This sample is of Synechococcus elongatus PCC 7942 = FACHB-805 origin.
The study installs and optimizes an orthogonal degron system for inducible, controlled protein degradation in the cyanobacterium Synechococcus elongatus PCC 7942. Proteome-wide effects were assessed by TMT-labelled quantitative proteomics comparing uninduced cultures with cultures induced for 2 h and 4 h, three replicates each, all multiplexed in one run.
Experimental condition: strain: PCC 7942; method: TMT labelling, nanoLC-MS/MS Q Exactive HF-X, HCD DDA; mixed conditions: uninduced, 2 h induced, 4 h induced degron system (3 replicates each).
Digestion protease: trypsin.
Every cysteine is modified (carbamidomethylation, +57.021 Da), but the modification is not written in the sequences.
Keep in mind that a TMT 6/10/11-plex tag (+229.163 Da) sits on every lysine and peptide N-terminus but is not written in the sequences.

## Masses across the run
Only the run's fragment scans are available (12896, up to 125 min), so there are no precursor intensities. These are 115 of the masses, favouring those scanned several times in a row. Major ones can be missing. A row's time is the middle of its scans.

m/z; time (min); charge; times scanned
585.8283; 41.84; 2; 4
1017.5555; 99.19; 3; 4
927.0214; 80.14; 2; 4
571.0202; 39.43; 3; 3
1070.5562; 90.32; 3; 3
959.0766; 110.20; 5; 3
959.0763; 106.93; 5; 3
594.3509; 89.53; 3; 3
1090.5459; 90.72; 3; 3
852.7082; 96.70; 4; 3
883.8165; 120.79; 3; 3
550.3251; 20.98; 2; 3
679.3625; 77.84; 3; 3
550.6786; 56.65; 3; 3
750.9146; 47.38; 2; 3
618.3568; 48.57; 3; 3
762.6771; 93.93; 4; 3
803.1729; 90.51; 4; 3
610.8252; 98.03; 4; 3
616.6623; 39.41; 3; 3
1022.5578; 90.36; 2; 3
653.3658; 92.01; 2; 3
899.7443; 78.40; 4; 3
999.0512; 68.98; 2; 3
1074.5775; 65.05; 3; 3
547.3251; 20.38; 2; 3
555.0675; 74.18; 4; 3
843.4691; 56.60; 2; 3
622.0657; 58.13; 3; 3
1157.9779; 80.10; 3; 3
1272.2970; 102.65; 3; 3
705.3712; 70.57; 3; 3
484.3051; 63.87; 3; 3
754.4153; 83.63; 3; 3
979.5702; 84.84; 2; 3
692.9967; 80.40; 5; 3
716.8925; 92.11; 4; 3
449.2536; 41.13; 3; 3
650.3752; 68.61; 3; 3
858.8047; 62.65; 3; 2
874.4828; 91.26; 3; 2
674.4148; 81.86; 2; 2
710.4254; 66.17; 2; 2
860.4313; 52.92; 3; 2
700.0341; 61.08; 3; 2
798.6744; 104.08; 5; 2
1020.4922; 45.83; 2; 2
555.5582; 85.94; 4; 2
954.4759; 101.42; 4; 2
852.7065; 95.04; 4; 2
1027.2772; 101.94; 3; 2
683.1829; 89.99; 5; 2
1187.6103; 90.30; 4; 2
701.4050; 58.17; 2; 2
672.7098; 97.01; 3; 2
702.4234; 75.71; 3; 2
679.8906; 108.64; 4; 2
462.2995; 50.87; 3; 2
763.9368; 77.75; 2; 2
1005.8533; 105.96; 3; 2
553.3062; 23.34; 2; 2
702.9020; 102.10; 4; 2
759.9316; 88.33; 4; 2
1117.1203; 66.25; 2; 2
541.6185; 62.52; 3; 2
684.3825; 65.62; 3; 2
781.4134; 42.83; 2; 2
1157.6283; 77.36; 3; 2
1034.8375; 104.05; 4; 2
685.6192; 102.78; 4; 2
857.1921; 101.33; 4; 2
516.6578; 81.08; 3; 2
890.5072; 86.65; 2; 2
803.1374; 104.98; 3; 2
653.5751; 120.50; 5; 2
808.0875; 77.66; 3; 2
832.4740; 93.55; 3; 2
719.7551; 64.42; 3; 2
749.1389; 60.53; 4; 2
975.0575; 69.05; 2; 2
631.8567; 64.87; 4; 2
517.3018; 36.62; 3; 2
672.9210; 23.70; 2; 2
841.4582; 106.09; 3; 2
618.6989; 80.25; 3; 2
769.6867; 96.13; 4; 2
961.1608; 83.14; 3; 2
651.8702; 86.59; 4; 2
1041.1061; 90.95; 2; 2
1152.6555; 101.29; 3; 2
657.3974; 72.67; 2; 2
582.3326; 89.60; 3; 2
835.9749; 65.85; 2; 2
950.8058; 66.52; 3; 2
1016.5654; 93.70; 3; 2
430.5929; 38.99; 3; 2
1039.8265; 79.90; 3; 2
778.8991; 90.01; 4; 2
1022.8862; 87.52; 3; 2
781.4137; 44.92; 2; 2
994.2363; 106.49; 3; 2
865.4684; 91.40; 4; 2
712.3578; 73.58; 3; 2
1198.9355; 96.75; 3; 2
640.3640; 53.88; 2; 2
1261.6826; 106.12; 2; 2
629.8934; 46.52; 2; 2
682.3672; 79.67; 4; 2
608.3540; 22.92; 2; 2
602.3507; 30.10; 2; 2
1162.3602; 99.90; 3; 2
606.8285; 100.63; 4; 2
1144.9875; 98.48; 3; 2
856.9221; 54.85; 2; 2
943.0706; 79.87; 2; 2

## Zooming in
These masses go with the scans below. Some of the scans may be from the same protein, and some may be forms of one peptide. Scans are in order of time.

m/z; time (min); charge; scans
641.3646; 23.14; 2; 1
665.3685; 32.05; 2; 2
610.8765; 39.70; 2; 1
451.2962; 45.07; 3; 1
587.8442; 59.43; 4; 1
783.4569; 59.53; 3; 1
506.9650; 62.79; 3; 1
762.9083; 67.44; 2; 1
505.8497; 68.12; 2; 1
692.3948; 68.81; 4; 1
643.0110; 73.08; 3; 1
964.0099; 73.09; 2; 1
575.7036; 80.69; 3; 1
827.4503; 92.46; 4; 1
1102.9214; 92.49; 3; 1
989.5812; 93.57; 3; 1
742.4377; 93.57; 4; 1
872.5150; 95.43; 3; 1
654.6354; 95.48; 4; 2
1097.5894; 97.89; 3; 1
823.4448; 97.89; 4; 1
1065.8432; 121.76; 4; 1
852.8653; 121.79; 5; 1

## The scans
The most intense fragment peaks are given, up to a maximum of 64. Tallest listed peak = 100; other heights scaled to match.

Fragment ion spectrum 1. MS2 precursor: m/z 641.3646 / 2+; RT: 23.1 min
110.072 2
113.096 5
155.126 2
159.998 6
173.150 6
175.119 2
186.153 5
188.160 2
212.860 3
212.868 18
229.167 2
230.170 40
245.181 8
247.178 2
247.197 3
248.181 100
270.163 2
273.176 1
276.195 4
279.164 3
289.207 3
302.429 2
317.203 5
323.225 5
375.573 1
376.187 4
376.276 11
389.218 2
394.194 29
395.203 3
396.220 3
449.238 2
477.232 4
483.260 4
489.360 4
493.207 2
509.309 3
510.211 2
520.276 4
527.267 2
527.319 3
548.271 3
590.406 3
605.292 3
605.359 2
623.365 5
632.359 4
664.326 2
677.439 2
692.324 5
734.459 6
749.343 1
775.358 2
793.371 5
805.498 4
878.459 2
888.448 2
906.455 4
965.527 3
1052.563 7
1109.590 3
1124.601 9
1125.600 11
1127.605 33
Proposed sequence: SCAGSTIK - 0.99
From: Aconitate hydratase B (Synpcc7942_0903, Q31PT6)
Fragment ions:
376.276,y1
489.360,y2
590.406,y3
677.439,y4
734.459,y5
805.498,y6
965.527,y7
317.203,b1
477.232,b2
548.271,b3
605.292,b4
692.324,b5
793.371,b6
906.455,b7
775.358,b6-H2O
888.448,b7-H2O
289.207,a1
449.238,a2
520.276,a3
664.326,a5
878.459,a7
632.359,prec-H2O 2+
230.170,tag ion

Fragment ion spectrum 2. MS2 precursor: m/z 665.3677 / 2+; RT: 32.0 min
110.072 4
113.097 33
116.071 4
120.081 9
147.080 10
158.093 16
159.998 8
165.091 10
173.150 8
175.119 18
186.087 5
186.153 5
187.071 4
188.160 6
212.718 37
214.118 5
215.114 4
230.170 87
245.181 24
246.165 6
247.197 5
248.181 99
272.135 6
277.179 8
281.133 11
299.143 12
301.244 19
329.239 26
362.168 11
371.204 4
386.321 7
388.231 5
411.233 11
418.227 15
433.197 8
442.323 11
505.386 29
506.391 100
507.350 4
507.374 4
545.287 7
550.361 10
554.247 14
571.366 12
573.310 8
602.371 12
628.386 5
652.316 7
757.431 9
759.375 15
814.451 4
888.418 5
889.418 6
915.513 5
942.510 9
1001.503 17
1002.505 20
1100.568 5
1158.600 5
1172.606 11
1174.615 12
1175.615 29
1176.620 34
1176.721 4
Proposed sequence: VLEGEGQVGGR - 0.99
From: Aconitate hydratase B (Synpcc7942_0903, Q31PT6)
Fragment ions:
175.119,y1
388.231,y4
573.310,y6
759.375,y8
888.418,y9
1001.503,y10
329.239,b1
442.323,b2
571.366,b3
628.386,b4
757.431,b5
814.451,b6
942.510,b7
158.093,y1-NH3
215.114,y2-NH3
272.135,y3-NH3
371.204,y4-NH3
301.244,a1
214.118,internal VGG
230.170,tag ion
1002.505,y10 M+1

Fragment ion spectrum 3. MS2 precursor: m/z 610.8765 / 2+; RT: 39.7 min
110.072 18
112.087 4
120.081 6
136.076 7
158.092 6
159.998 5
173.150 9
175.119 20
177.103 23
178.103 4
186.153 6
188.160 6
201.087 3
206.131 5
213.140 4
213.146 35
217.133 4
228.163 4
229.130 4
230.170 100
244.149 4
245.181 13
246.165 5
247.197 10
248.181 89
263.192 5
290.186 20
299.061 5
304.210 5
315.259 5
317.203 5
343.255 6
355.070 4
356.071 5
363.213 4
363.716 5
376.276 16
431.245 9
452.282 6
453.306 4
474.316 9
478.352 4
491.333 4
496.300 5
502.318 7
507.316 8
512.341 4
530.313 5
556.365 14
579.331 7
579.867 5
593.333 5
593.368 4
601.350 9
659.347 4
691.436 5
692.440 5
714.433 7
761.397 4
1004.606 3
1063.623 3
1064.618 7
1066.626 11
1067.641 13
Proposed sequence: SNVALMK - 0.90
From: Aconitate hydratase B (Synpcc7942_0903, Q31PT6)
Fragment ions:
376.276,y1
507.316,y2
691.436,y4
317.203,b1
431.245,b2
530.313,b3
601.350,b4
714.433,b5
502.318,a3
230.170,tag ion

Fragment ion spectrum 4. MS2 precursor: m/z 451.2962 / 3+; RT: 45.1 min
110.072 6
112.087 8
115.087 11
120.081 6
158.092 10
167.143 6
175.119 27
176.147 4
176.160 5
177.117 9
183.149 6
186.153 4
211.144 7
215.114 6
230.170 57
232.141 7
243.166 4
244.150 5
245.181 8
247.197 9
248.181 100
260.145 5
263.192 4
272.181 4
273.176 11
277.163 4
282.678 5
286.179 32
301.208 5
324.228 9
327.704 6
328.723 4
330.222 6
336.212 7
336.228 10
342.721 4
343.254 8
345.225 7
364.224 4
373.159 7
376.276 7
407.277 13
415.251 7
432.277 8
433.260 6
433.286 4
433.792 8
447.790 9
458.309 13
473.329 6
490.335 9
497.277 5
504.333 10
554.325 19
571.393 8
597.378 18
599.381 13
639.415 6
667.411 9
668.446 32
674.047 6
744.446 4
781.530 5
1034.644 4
Proposed sequence: AGGRIPLLIGR - 0.99
From: Aconitate hydratase B (Synpcc7942_0903, Q31PT6)
Fragment ions:
175.119,y1
232.141,y2
345.225,y3
458.309,y4
571.393,y5
668.446,y6
781.530,y7
301.208,b1
415.251,b3
286.179,b4 2+
342.721,b5 2+
447.790,b7 2+
504.333,b8 2+
158.092,y1-NH3
215.114,y2-NH3
1034.644,y10-NH3
554.325,b4-NH3
667.411,b5-NH3
324.228,internal IPL
112.087,R-NH3 immonium
230.170,tag ion

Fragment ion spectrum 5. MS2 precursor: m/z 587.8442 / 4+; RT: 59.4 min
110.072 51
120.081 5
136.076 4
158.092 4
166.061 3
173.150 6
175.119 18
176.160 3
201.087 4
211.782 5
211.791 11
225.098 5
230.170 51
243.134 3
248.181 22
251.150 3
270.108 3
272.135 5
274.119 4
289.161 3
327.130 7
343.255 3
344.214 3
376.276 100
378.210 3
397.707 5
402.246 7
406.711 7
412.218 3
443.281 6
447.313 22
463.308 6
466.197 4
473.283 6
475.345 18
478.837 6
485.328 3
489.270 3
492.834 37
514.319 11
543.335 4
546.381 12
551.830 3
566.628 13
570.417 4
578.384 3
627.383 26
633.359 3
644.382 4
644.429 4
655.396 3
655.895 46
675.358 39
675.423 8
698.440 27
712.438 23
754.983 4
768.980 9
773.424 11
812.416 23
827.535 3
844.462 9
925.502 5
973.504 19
Proposed sequence: GGVALKPGDGIIHSWLNR - 0.99
From: Aconitate hydratase B (Synpcc7942_0903, Q31PT6)
Fragment ions:
175.119,y1
289.161,y2
402.246,y3
675.358,y5
812.416,y6
406.711,y6 2+
925.502,y7
344.214,b2
443.281,b3
514.319,b4
492.834,b6 2+
627.383,b9 2+
655.895,b10 2+
712.438,b11 2+
768.980,b12 2+
158.092,y1-NH3
272.135,y2-NH3
397.707,y6-H2O 2+
225.098,internal HS
251.150,internal IH
270.108,internal PGD
274.119,internal SW
327.130,internal PGDG
110.072,H immonium
230.170,tag ion

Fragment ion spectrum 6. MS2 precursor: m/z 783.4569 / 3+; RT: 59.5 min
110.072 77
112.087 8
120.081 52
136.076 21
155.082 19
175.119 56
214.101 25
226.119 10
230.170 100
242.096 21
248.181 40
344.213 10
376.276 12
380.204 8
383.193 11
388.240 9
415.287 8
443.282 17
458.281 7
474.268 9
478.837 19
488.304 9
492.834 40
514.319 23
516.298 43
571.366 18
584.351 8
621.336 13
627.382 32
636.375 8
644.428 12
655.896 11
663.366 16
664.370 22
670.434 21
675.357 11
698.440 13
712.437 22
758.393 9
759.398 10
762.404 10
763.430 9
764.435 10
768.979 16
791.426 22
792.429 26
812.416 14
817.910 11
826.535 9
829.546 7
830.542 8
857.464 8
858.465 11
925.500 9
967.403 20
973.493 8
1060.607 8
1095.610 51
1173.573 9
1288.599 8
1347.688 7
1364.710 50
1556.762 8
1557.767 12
The same neutral mass as scan 5, in a different charge state and at about the same time. The peaks in common include that scan's b9 2+, b10 2+, b11 2+, b12 2+, y1, y5, y6 and y7.
Proposed sequence: GGVALKPGDGIIHSWLNR - 0.99
From: Aconitate hydratase B (Synpcc7942_0903, Q31PT6)
Fragment ions:
175.119,y1
675.357,y5
812.416,y6
925.500,y7
1095.610,y9
1364.710,y12
344.213,b2
443.282,b3
514.319,b4
492.834,b6 2+
627.382,b9 2+
655.896,b10 2+
712.437,b11 2+
768.979,b12 2+
1347.688,y12-NH3
415.287,a3
110.072,H immonium
112.087,R-NH3 immonium
230.170,tag ion
Further peaks fit a co-eluting peptide: TGQFQPGLDAEDVHFAVER (3+, m/z 782.39): b2 388.240, y4 474.268, b3 516.298, y5 621.336, b4 663.366, y6 758.393, b5 791.426, y7 857.464

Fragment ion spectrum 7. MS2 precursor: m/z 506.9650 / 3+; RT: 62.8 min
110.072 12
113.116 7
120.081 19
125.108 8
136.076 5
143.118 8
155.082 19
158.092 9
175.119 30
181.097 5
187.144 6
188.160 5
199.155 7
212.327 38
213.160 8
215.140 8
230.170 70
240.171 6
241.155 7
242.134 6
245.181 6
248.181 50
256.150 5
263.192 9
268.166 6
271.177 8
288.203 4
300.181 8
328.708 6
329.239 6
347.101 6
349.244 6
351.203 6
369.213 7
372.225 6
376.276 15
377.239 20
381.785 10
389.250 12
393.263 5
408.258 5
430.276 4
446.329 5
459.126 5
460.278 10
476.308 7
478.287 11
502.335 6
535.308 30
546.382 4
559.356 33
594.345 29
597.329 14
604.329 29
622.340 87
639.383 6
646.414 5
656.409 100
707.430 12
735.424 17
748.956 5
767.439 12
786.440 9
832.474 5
Proposed sequence: FTGSLQPGITLR - 0.99
From: Aconitate hydratase B (Synpcc7942_0903, Q31PT6)
Fragment ions:
175.119,y1
288.203,y2
389.250,y3
502.335,y4
559.356,y5
656.409,y6
328.708,y6 2+
377.239,b1
478.287,b2
535.308,b3
622.340,b4
735.424,b5
158.092,y1-NH3
271.177,y2-NH3
372.225,y3-NH3
639.383,y6-NH3
767.439,y7-NH3
460.278,b2-H2O
604.329,b4-H2O
349.244,a1
594.345,a4
707.430,a5
155.082,internal PG
187.144,internal IT-CO
215.140,internal IT
268.166,internal PGI
369.213,internal PGIT
120.081,F immonium
230.170,tag ion

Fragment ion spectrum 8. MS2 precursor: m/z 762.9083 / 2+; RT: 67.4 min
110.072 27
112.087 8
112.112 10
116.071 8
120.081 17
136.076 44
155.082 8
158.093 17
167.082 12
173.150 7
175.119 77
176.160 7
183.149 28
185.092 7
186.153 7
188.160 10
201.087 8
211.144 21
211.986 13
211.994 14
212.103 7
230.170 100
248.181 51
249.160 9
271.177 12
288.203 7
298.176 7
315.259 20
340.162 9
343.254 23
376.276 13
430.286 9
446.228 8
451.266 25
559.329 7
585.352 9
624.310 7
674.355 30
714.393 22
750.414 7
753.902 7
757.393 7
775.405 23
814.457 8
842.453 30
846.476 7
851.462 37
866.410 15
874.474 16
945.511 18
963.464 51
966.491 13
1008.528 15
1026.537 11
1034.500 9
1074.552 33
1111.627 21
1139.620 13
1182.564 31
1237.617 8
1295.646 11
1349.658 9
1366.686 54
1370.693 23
Proposed sequence: LSEDTVAEYLR - 0.99
From: Aconitate hydratase B (Synpcc7942_0903, Q31PT6)
Fragment ions:
175.119,y1
288.203,y2
451.266,y3
750.414,y6
851.462,y7
966.491,y8
1182.564,y10
343.254,b1
430.286,b2
559.329,b3
674.355,b4
775.405,b5
874.474,b6
945.511,b7
1074.552,b8
1237.617,b9
158.093,y1-NH3
271.177,y2-NH3
757.393,b5-H2O
315.259,a1
846.476,a6
753.902,prec-H2O 2+
112.087,R-NH3 immonium
136.076,Y immonium
230.170,tag ion

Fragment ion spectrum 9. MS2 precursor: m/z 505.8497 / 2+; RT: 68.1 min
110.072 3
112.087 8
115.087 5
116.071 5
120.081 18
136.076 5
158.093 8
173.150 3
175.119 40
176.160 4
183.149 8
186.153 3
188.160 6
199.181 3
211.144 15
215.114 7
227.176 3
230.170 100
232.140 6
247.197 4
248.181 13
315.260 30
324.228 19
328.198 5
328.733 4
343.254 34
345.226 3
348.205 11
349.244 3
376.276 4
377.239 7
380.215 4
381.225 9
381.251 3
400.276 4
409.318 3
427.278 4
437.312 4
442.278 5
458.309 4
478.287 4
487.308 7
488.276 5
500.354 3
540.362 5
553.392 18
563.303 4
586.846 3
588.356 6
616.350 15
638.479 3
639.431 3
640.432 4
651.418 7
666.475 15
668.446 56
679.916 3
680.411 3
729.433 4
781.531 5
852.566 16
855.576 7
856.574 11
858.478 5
Compared with scan 4, the neutral mass is about 341.18 Da lighter. The peaks in common include that scan's y1, y2, y3, y4 and y6.
Proposed sequence: IPLLIGR - 0.99
From: Aconitate hydratase B (Synpcc7942_0903, Q31PT6)
Fragment ions:
175.119,y1
232.140,y2
345.226,y3
458.309,y4
668.446,y6
343.254,b1
553.392,b3
666.475,b4
158.093,y1-NH3
215.114,y2-NH3
328.198,y3-NH3
651.418,y6-NH3
315.260,a1
638.479,a4
324.228,internal PLL
437.312,internal PLLI
112.087,R-NH3 immonium
230.170,tag ion

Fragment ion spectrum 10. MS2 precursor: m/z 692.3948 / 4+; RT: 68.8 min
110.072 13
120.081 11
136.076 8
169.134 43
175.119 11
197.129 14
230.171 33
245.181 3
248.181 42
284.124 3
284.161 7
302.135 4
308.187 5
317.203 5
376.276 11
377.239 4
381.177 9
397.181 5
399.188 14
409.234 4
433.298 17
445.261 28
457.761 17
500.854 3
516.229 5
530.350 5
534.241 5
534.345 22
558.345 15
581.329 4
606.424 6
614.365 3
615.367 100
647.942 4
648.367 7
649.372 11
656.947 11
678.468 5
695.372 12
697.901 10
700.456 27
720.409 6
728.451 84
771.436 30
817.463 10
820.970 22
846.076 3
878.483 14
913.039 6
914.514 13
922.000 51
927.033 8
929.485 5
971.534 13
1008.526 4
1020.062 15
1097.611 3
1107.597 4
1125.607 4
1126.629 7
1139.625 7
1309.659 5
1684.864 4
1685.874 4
Proposed sequence: SQLGLPVSDVFVRPQPPADTGK - 0.99
From: Aconitate hydratase B (Synpcc7942_0903, Q31PT6)
Fragment ions:
376.276,y1
433.298,y2
534.345,y3
649.372,y4
720.409,y5
817.463,y6
409.234,y6 2+
914.514,y7
457.761,y7 2+
1139.625,y9
648.367,y10 2+
697.901,y11 2+
771.436,y12 2+
820.970,y13 2+
878.483,y14 2+
922.000,y15 2+
971.534,y16 2+
1020.062,y17 2+
581.329,y20 4+
317.203,b1
445.261,b2
558.345,b3
615.367,b4
728.451,b5
1126.629,b9
927.033,b15 2+
530.350,a3
700.456,a5
169.134,internal PV-CO
197.129,internal PV
284.124,internal PAD
284.161,internal PVS
302.135,internal VSD
381.177,internal PPAD
399.188,internal PVSD
120.081,F immonium
230.171,tag ion

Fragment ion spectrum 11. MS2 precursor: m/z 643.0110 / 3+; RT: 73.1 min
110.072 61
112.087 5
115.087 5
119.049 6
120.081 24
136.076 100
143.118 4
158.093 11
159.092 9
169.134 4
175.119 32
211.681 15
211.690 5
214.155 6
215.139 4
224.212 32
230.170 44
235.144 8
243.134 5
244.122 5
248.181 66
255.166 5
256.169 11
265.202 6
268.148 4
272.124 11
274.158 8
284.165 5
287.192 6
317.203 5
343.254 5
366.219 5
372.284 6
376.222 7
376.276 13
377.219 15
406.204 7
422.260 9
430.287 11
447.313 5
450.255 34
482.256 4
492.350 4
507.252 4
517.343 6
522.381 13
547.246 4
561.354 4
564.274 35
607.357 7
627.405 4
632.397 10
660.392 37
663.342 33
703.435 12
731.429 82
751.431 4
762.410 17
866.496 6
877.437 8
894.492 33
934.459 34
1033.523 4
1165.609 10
Proposed sequence: GYPLAYVGDVVGTGSSR - 0.99
From: Aconitate hydratase B (Synpcc7942_0903, Q31PT6)
Fragment ions:
175.119,y1
406.204,y4
507.252,y5
564.274,y6
663.342,y7
762.410,y8
877.437,y9
934.459,y10
1033.523,y11
287.192,b1
450.255,b2
660.392,b4
731.429,b5
894.492,b6
1165.609,b9
158.093,y1-NH3
547.246,y6-NH3
422.260,a2
632.397,a4
703.435,a5
866.496,a6
272.124,internal VGD
112.087,R-NH3 immonium
136.076,Y immonium
230.170,tag ion

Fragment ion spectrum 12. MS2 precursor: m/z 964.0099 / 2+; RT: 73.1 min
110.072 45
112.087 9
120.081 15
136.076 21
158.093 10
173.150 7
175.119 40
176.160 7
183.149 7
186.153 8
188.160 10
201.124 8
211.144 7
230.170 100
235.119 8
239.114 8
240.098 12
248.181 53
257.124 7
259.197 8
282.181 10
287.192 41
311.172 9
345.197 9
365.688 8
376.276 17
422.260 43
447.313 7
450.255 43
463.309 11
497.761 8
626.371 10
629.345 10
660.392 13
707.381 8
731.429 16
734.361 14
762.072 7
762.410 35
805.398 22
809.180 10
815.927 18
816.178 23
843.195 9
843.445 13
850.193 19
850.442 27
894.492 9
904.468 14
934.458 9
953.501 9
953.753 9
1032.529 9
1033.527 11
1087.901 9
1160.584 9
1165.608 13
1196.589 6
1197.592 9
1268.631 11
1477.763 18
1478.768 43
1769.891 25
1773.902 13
The same neutral mass as scan 11, at another charge and at about the same time. Shared peaks include scan 11's b4, b5, b6, b9, y1, y8, y10 and y11.
Proposed sequence: GYPLAYVGDVVGTGSSR - 0.99
From: Aconitate hydratase B (Synpcc7942_0903, Q31PT6)
Fragment ions:
175.119,y1
762.410,y8
934.458,y10
1033.527,y11
1196.589,y12
1477.763,y15
287.192,b1
450.255,b2
660.392,b4
731.429,b5
894.492,b6
1165.608,b9
158.093,y1-NH3
259.197,a1
422.260,a2
282.181,internal PLA
112.087,R-NH3 immonium
136.076,Y immonium
230.170,tag ion
1197.592,y12 M+1

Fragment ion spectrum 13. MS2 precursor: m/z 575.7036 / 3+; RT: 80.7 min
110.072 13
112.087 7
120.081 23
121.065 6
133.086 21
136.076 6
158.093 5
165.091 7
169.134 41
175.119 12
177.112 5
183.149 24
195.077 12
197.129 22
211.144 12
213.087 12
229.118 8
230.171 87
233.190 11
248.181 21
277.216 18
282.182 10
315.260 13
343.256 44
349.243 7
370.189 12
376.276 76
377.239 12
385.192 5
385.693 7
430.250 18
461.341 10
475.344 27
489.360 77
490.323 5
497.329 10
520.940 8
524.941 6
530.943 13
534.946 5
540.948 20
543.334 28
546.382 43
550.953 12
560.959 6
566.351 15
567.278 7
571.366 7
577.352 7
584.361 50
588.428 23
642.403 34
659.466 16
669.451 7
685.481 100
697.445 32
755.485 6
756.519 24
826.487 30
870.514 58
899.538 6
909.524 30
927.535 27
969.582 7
Proposed sequence: LPGSLETIPVLK - 0.99
From: Aconitate hydratase B (Synpcc7942_0903, Q31PT6)
Fragment ions:
376.276,y1
489.360,y2
588.428,y3
685.481,y4
343.256,b1
497.329,b3
584.361,b4
697.445,b5
826.487,b6
927.535,b7
566.351,b4-H2O
909.524,b7-H2O
315.260,a1
669.451,a5
899.538,a7
230.171,tag ion

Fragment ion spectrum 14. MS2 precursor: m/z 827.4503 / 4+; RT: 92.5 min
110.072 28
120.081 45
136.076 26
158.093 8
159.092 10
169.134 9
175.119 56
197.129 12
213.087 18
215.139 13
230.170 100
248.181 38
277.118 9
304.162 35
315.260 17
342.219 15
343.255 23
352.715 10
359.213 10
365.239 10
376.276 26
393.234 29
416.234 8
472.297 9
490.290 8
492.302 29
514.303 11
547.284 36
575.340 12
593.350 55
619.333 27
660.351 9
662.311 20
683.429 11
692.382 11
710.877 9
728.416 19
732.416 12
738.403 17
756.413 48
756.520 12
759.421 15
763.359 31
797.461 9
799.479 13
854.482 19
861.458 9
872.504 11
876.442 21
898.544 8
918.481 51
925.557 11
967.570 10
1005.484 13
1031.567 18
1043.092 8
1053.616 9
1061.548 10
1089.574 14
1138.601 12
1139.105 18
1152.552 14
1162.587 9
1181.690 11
Proposed sequence: IM[Oxidation]EIEGLPDLKLEQAFELTDATAER - 0.99
From: Aconitate hydratase B (Synpcc7942_0903, Q31PT6)
Fragment ions:
175.119,y1
304.162,y2
547.284,y5
662.311,y6
763.359,y7
876.442,y8
1005.484,y9
1152.552,y10
1138.601,y18 2+
343.255,b1
490.290,b2
619.333,b3
732.416,b4
861.458,b5
918.481,b6
1031.567,b7
158.093,y1-NH3
797.461,b5-CH4SO
854.482,b6-CH4SO
967.570,b7-CH4SO
315.260,a1
683.429,internal PDLK
925.557,internal PDLKLE
120.081,F immonium
230.170,tag ion
1139.105,y18 2+ M+1

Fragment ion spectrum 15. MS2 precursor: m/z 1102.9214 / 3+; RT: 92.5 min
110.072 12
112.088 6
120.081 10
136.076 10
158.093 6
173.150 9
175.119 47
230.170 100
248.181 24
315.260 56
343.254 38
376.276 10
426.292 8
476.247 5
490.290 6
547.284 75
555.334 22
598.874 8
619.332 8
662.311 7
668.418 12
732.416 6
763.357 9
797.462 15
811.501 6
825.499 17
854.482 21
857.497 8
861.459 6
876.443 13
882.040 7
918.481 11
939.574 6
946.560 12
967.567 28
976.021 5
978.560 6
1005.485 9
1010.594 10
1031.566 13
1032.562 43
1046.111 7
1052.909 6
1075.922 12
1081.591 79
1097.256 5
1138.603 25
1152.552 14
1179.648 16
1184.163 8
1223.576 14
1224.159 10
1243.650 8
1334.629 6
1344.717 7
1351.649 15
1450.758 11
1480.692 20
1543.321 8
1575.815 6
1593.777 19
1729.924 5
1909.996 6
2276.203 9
The same neutral mass as scan 14, at another charge and at about the same time. Recurring here: that scan's y1, y5, y6, y7, y8, y9, y10 and y18 2+.
Proposed sequence: IM[Oxidation]EIEGLPDLKLEQAFELTDATAER - 0.99
From: Aconitate hydratase B (Synpcc7942_0903, Q31PT6)
Fragment ions:
175.119,y1
476.247,y4
547.284,y5
662.311,y6
763.357,y7
876.443,y8
1005.485,y9
1152.552,y10
1351.649,y12
1480.692,y13
1593.777,y14
976.021,y15 2+
1032.562,y16 2+
2276.203,y18
1138.603,y18 2+
1344.717,y22 2+
343.254,b1
490.290,b2
619.332,b3
732.416,b4
861.459,b5
918.481,b6
1031.566,b7
1243.650,b9
857.497,b11 2+
978.560,b13 2+
158.093,y1-NH3
1334.629,y12-NH3
426.292,b2-CH4SO
555.334,b3-CH4SO
668.418,b4-CH4SO
797.462,b5-CH4SO
854.482,b6-CH4SO
967.567,b7-CH4SO
1179.648,b9-CH4SO
315.260,a1
1081.591,prec-CH4SO 3+
1097.256,prec-NH3 3+
112.088,R-NH3 immonium
120.081,F immonium
230.170,tag ion

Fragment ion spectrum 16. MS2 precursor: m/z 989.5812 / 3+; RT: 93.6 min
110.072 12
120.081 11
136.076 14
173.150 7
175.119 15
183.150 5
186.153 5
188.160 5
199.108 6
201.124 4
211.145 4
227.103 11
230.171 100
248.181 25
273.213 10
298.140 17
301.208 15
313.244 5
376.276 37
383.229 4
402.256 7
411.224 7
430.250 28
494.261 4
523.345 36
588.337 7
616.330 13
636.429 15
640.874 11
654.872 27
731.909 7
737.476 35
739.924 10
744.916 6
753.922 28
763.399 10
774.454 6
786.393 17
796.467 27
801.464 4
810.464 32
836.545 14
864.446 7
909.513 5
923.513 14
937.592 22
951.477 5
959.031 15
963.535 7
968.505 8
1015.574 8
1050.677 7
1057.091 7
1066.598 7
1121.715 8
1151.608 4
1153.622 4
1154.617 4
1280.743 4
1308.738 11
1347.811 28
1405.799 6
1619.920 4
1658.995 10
Proposed sequence: AEWFTSKPTLPEAITVTIFK - 0.99
From: Aconitate hydratase B (Synpcc7942_0903, Q31PT6)
Fragment ions:
376.276,y1
523.345,y2
636.429,y3
737.476,y4
836.545,y5
937.592,y6
1050.677,y7
1121.715,y8
1347.811,y10
1658.995,y13
301.208,b1
430.250,b2
616.330,b3
763.399,b4
864.446,b5
951.477,b6
1308.738,b7
654.872,b7 2+
1405.799,b8
753.922,b9 2+
1619.920,b10
810.464,b10 2+
923.513,b12 2+
959.031,b13 2+
1015.574,b14 2+
744.916,b9-H2O 2+
801.464,b10-H2O 2+
1057.091,b15-H2O 2+
273.213,a1
402.256,a2
588.337,a3
1280.743,a7
183.150,internal LP-CO
199.108,internal PT
201.124,internal TV
211.145,internal LP
227.103,internal PE
298.140,internal PEA
411.224,internal LPEA
120.081,F immonium
230.171,tag ion

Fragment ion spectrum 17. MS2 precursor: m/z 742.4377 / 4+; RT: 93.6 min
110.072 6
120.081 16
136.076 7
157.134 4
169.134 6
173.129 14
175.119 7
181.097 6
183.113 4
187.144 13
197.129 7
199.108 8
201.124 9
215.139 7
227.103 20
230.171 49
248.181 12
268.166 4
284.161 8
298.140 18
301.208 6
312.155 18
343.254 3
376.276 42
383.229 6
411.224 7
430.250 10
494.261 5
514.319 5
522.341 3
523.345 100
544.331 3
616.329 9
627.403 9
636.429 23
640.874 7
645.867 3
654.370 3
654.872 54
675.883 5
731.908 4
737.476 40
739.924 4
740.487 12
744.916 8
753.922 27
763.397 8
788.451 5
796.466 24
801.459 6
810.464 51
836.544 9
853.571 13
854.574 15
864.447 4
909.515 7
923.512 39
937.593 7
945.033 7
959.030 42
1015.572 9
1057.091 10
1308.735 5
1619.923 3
Same neutral mass as scan 16, at another charge and at about the same time. The peaks in common include that scan's b13 2+, b14 2+, y1, y2, y3, y4, y5 and y6.
Proposed sequence: AEWFTSKPTLPEAITVTIFK - 0.99
From: Aconitate hydratase B (Synpcc7942_0903, Q31PT6)
Fragment ions:
376.276,y1
523.345,y2
636.429,y3
737.476,y4
836.544,y5
937.593,y6
301.208,b1
430.250,b2
616.329,b3
763.397,b4
864.447,b5
1308.735,b7
654.872,b7 2+
753.922,b9 2+
1619.923,b10
810.464,b10 2+
923.512,b12 2+
959.030,b13 2+
1015.572,b14 2+
645.867,b7-H2O 2+
744.916,b9-H2O 2+
801.459,b10-H2O 2+
1057.091,b15-H2O 2+
173.129,internal TV-CO
181.097,internal PT-H2O
183.113,internal TV-H2O
187.144,internal TL-CO
197.129,internal TL-H2O
199.108,internal PT
201.124,internal TV
215.139,internal TL
227.103,internal PE
298.140,internal PEA
411.224,internal LPEA
120.081,F immonium
230.171,tag ion

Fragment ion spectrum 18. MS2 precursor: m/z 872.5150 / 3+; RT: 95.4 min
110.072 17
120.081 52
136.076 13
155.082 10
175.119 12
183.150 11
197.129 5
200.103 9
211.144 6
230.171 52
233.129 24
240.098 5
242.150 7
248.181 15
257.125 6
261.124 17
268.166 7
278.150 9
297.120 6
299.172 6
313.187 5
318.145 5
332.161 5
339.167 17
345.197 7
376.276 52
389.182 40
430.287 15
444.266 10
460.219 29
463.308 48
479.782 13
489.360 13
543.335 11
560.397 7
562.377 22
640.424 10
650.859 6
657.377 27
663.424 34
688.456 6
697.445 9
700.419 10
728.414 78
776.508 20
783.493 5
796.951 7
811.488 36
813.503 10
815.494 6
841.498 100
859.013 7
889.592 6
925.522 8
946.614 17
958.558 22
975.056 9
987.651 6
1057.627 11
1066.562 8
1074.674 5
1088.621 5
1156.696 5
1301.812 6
Proposed sequence: DVVNAIPYQAIQQGLLTVSK - 0.99
From: Aconitate hydratase B (Synpcc7942_0903, Q31PT6)
Fragment ions:
376.276,y1
463.308,y2
562.377,y3
663.424,y4
776.508,y5
889.592,y6
946.614,y7
1074.674,y8
345.197,b1
444.266,b2
543.335,b3
657.377,b4
728.414,b5
841.498,b6
700.419,a5
813.503,a6
183.150,internal IP-CO
200.103,internal QA
211.144,internal IP
233.129,internal PY-CO
242.150,internal IQ
257.125,internal QQ
261.124,internal PY
299.172,internal NAI
313.187,internal VVN
389.182,internal PYQ
460.219,internal PYQA
136.076,Y immonium
230.171,tag ion
Further peaks fit a co-eluting peptide: SLPLGNFVVVGPYAQSSQLNTVLQTLRK (4+, m/z 872.76): b2 430.287, b4 640.424, b5 697.445, b6 811.488, b7 958.558, y6 987.651, b8 1057.627, b9 1156.696, y9 1301.812

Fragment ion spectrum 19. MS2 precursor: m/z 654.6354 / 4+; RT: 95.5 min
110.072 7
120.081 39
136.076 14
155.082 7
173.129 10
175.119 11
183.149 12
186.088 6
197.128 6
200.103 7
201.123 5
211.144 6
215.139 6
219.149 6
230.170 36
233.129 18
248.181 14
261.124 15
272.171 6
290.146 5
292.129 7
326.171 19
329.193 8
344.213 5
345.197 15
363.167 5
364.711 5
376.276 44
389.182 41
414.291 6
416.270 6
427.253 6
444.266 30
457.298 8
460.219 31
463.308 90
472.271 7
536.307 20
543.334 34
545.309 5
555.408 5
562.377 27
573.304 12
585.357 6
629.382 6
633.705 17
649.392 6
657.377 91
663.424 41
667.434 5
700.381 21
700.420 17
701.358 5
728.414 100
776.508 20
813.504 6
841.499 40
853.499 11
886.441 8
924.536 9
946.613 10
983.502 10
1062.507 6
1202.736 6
Same neutral mass as scan 18, in a different charge state and at about the same time. Shared peaks include scan 18's b5, b6, y1, y2, y3, y4, y5 and y7.
Proposed sequence: DVVNAIPYQAIQQGLLTVSK - 0.99
From: Aconitate hydratase B (Synpcc7942_0903, Q31PT6)
Fragment ions:
376.276,y1
463.308,y2
562.377,y3
663.424,y4
776.508,y5
946.613,y7
1202.736,y9
345.197,b1
444.266,b2
543.334,b3
657.377,b4
728.414,b5
841.499,b6
416.270,a2
629.382,a4
700.420,a5
813.504,a6
173.129,internal TV-CO
183.149,internal IP-CO
186.088,internal NA
197.128,internal LT-H2O
200.103,internal QA
201.123,internal TV
211.144,internal IP
215.139,internal LT
233.129,internal PY-CO
261.124,internal PY
292.129,internal YQ
363.167,internal YQA
389.182,internal PYQ
460.219,internal PYQA
573.304,internal PYQAI
701.358,internal PYQAIQ
136.076,Y immonium
230.170,tag ion
Further peaks fit a co-eluting peptide: NLPLADAFELICK (3+, m/z 654.71): b2 457.298, y2 536.307, y3 649.392, b4 667.434, b6 853.499, b7 924.536

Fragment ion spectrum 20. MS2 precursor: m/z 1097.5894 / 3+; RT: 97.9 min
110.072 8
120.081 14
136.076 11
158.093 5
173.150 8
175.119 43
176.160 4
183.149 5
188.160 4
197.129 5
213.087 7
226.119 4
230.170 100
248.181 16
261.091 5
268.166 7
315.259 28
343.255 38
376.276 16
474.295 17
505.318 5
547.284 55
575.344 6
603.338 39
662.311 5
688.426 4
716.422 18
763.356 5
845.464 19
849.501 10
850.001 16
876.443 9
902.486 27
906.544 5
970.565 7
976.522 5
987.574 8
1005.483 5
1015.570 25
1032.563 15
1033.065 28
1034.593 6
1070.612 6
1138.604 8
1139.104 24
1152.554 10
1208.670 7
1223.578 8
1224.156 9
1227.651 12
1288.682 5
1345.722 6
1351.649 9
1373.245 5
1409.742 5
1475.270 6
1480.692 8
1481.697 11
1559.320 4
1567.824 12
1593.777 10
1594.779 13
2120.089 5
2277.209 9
Relative to scan 15, the neutral mass is about 16.00 Da lighter. Recurring here: scan 15's y8, y9, y10, y12, y13, y14, y16 2+ and y18 2+. Moved by the same mass: scan 15's b2 to 474.295, b3 to 603.338, b4 to 716.422, b5 to 845.464, b6 to 902.486.
Proposed sequence: IMEIEGLPDLKLEQAFELTDATAER - 0.99
From: Aconitate hydratase B (Synpcc7942_0903, Q31PT6)
Fragment ions:
175.119,y1
547.284,y5
662.311,y6
763.356,y7
876.443,y8
1005.483,y9
1152.554,y10
1351.649,y12
1480.692,y13
1593.777,y14
1032.563,y16 2+
1138.604,y18 2+
343.255,b1
474.295,b2
603.338,b3
716.422,b4
845.464,b5
902.486,b6
1015.570,b7
1227.651,b9
849.501,b11 2+
970.565,b13 2+
1034.593,b14 2+
158.093,y1-NH3
315.259,a1
575.344,a3
688.426,a4
987.574,a7
213.087,internal PD
261.091,internal ME
268.166,internal GLP
120.081,F immonium
230.170,tag ion
850.001,b11 2+ M+1
1033.065,y16 2+ M+1
1481.697,y13 M+1
1594.779,y14 M+1

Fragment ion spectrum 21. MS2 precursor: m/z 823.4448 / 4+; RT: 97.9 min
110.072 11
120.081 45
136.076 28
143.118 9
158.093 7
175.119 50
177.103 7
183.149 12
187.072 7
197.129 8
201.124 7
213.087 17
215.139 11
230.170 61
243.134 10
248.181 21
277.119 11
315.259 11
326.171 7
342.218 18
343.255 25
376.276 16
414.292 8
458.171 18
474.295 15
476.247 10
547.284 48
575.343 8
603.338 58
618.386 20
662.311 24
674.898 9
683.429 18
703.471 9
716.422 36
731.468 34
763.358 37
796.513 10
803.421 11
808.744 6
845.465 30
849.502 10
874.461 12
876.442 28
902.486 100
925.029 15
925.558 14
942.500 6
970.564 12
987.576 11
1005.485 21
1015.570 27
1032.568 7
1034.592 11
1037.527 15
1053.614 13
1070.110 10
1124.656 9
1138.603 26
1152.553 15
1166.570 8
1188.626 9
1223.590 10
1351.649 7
The same neutral mass as scan 20, at another charge and at about the same time. The peaks in common include that scan's y6, y7, y8, y9, y10, y12, y16 2+ and y18 2+.
Proposed sequence: IMEIEGLPDLKLEQAFELTDATAER - 0.99
From: Aconitate hydratase B (Synpcc7942_0903, Q31PT6)
Fragment ions:
175.119,y1
476.247,y4
547.284,y5
662.311,y6
763.358,y7
876.442,y8
1005.485,y9
1152.553,y10
1223.590,y11
1351.649,y12
1032.568,y16 2+
1138.603,y18 2+
343.255,b1
474.295,b2
603.338,b3
716.422,b4
845.465,b5
902.486,b6
1015.570,b7
849.502,b11 2+
970.564,b13 2+
1034.592,b14 2+
1070.110,b15 2+
158.093,y1-NH3
315.259,a1
575.343,a3
987.576,a7
187.072,internal EG
197.129,internal LT-H2O
213.087,internal PD
215.139,internal LT
243.134,internal EI
277.119,internal FE
326.171,internal LPD
683.429,internal PDLK
796.513,internal PDLKL
925.558,internal PDLKLE
120.081,F immonium
230.170,tag ion
Further peaks fit a co-eluting peptide: IAFGLPMGGDLEYADEVTLAR (3+, m/z 823.10): b2 414.292, b4 618.386, b5 731.468, y7 803.421, y8 874.461, y9 1037.527, y10 1166.570, b10 1188.626

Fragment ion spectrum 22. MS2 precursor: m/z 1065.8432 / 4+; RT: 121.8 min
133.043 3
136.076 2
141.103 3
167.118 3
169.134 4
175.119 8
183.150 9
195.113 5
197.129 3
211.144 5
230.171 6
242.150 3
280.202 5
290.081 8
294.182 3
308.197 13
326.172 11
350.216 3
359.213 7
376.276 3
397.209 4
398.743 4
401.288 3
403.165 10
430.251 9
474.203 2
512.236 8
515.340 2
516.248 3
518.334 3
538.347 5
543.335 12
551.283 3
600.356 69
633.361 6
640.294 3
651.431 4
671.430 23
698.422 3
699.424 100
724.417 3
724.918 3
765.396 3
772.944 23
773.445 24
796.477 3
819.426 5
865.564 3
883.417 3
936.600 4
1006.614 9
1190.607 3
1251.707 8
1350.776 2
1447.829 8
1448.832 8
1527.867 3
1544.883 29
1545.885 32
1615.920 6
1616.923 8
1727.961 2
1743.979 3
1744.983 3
Proposed sequence: EALGVPPLPLDADQTAALCELLQAPPVGEEATLLHLLR - 0.90
From: Aconitate hydratase B (Synpcc7942_0903, Q31PT6)
Fragment ions:
175.119,y1
401.288,y3
538.347,y4
651.431,y5
865.564,y7
936.600,y8
1251.707,y11
1350.776,y12
1447.829,y13
724.417,y13 2+
1544.883,y14
772.944,y14 2+
1615.920,y15
1743.979,y16
359.213,b1
430.251,b2
543.335,b3
600.356,b4
699.424,b5
796.477,b6
1006.614,b8
1527.867,y14-NH3
515.340,a3
671.430,a5
167.118,internal PP-CO
169.134,internal VP-CO
183.150,internal PL-CO
195.113,internal PP
197.129,internal VP
211.144,internal PL
242.150,internal LQ
290.081,internal CE
294.182,internal VPP
308.197,internal PPL
326.172,internal PLD
397.209,internal PLDA
403.165,internal LCE
474.203,internal ALCE
512.236,internal PLDAD
516.248,internal LCEL
518.334,internal PPLPL
633.361,internal PPLPLD
640.294,internal PLDADQ
133.043,C(cam) immonium
230.171,tag ion
724.918,y13 2+ M+1
773.445,y14 2+ M+1
1448.832,y13 M+1
1545.885,y14 M+1
1616.923,y15 M+1
1744.983,y16 M+1

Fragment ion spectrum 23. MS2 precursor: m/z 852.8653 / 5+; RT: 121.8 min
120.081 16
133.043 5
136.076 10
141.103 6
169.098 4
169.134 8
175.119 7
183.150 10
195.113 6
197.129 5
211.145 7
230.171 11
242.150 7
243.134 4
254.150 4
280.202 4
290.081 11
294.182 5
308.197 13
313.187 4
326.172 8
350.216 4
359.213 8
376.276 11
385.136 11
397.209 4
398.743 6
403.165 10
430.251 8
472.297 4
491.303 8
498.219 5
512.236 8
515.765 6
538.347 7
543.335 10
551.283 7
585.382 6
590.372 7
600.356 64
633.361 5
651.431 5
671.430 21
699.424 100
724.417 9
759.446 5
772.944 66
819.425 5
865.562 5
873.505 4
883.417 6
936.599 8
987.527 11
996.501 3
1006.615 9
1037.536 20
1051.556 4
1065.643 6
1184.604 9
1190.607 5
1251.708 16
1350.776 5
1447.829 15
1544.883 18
Same neutral mass as scan 22, in a different charge state and at about the same time. Shared peaks include that scan's y7, y8, y11, y12, y13, y13 2+, y14 and y14 2+.
Proposed sequence: EALGVPPLPLDADQTAALCELLQAPPVGEEATLLHLLR - 0.90
From: Aconitate hydratase B (Synpcc7942_0903, Q31PT6)
Fragment ions:
175.119,y1
538.347,y4
651.431,y5
865.562,y7
936.599,y8
1065.643,y9
1251.708,y11
1350.776,y12
1447.829,y13
724.417,y13 2+
1544.883,y14
772.944,y14 2+
359.213,b1
430.251,b2
543.335,b3
600.356,b4
699.424,b5
1006.615,b8
671.430,a5
141.103,internal AP-CO
169.098,internal AP
169.134,internal VP-CO
183.150,internal PL-CO
195.113,internal PP
197.129,internal VP
211.145,internal PL
242.150,internal LQ
243.134,internal EL
254.150,internal GVP
290.081,internal CE
294.182,internal VPP
308.197,internal PPL
313.187,internal LQA
326.172,internal PLD
397.209,internal PLDA
403.165,internal LCE
512.236,internal PLDAD
633.361,internal PPLPLD
133.043,C(cam) immonium
230.171,tag ion

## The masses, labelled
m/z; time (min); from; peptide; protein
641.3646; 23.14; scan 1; SCAGSTIK; Aconitate hydratase B (Q31PT6)
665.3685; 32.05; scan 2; VLEGEGQVGGR; Aconitate hydratase B (Q31PT6)
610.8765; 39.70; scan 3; SNVALMK; Aconitate hydratase B (Q31PT6)
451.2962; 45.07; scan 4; AGGRIPLLIGR; Aconitate hydratase B (Q31PT6)
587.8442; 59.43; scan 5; GGVALKPGDGIIHSWLNR; Aconitate hydratase B (Q31PT6)
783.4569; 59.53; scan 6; GGVALKPGDGIIHSWLNR; Aconitate hydratase B (Q31PT6)
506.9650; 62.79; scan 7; FTGSLQPGITLR; Aconitate hydratase B (Q31PT6)
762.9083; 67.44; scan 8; LSEDTVAEYLR; Aconitate hydratase B (Q31PT6)
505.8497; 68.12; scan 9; IPLLIGR; Aconitate hydratase B (Q31PT6)
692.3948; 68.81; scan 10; SQLGLPVSDVFVRPQPPADTGK; Aconitate hydratase B (Q31PT6)
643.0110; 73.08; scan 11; GYPLAYVGDVVGTGSSR; Aconitate hydratase B (Q31PT6)
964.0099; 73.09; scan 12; GYPLAYVGDVVGTGSSR; Aconitate hydratase B (Q31PT6)
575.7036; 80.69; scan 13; LPGSLETIPVLK; Aconitate hydratase B (Q31PT6)
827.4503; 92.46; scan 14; IM[Oxidation]EIEGLPDLKLEQAFELTDATAER; Aconitate hydratase B (Q31PT6)
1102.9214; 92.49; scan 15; IM[Oxidation]EIEGLPDLKLEQAFELTDATAER; Aconitate hydratase B (Q31PT6)
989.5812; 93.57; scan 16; AEWFTSKPTLPEAITVTIFK; Aconitate hydratase B (Q31PT6)
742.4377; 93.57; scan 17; AEWFTSKPTLPEAITVTIFK; Aconitate hydratase B (Q31PT6)
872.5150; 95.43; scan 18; DVVNAIPYQAIQQGLLTVSK; Aconitate hydratase B (Q31PT6)
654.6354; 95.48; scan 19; DVVNAIPYQAIQQGLLTVSK; Aconitate hydratase B (Q31PT6)
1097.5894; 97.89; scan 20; IMEIEGLPDLKLEQAFELTDATAER; Aconitate hydratase B (Q31PT6)
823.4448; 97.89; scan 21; IMEIEGLPDLKLEQAFELTDATAER; Aconitate hydratase B (Q31PT6)
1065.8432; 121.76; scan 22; EALGVPPLPLDADQTAALCELLQAPPVGEEATLLHLLR; Aconitate hydratase B (Q31PT6)
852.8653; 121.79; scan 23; EALGVPPLPLDADQTAALCELLQAPPVGEEATLLHLLR; Aconitate hydratase B (Q31PT6)

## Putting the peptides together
- Scans 1, 2, 3, 4, 5, 6, 7, 8, 9, 10, 11, 12, 13, 14, 15, 16, 17, 18, 19, 20, 21, 22 and 23: 15 peptides of Aconitate hydratase B (Synpcc7942_0903, Q31PT6). These scans cover residues 13-50, 154-173, 207-218, 221-237, 331-341, 349-370, 458-475, 526-557, 568-618 and 713-723 of its 861 residues.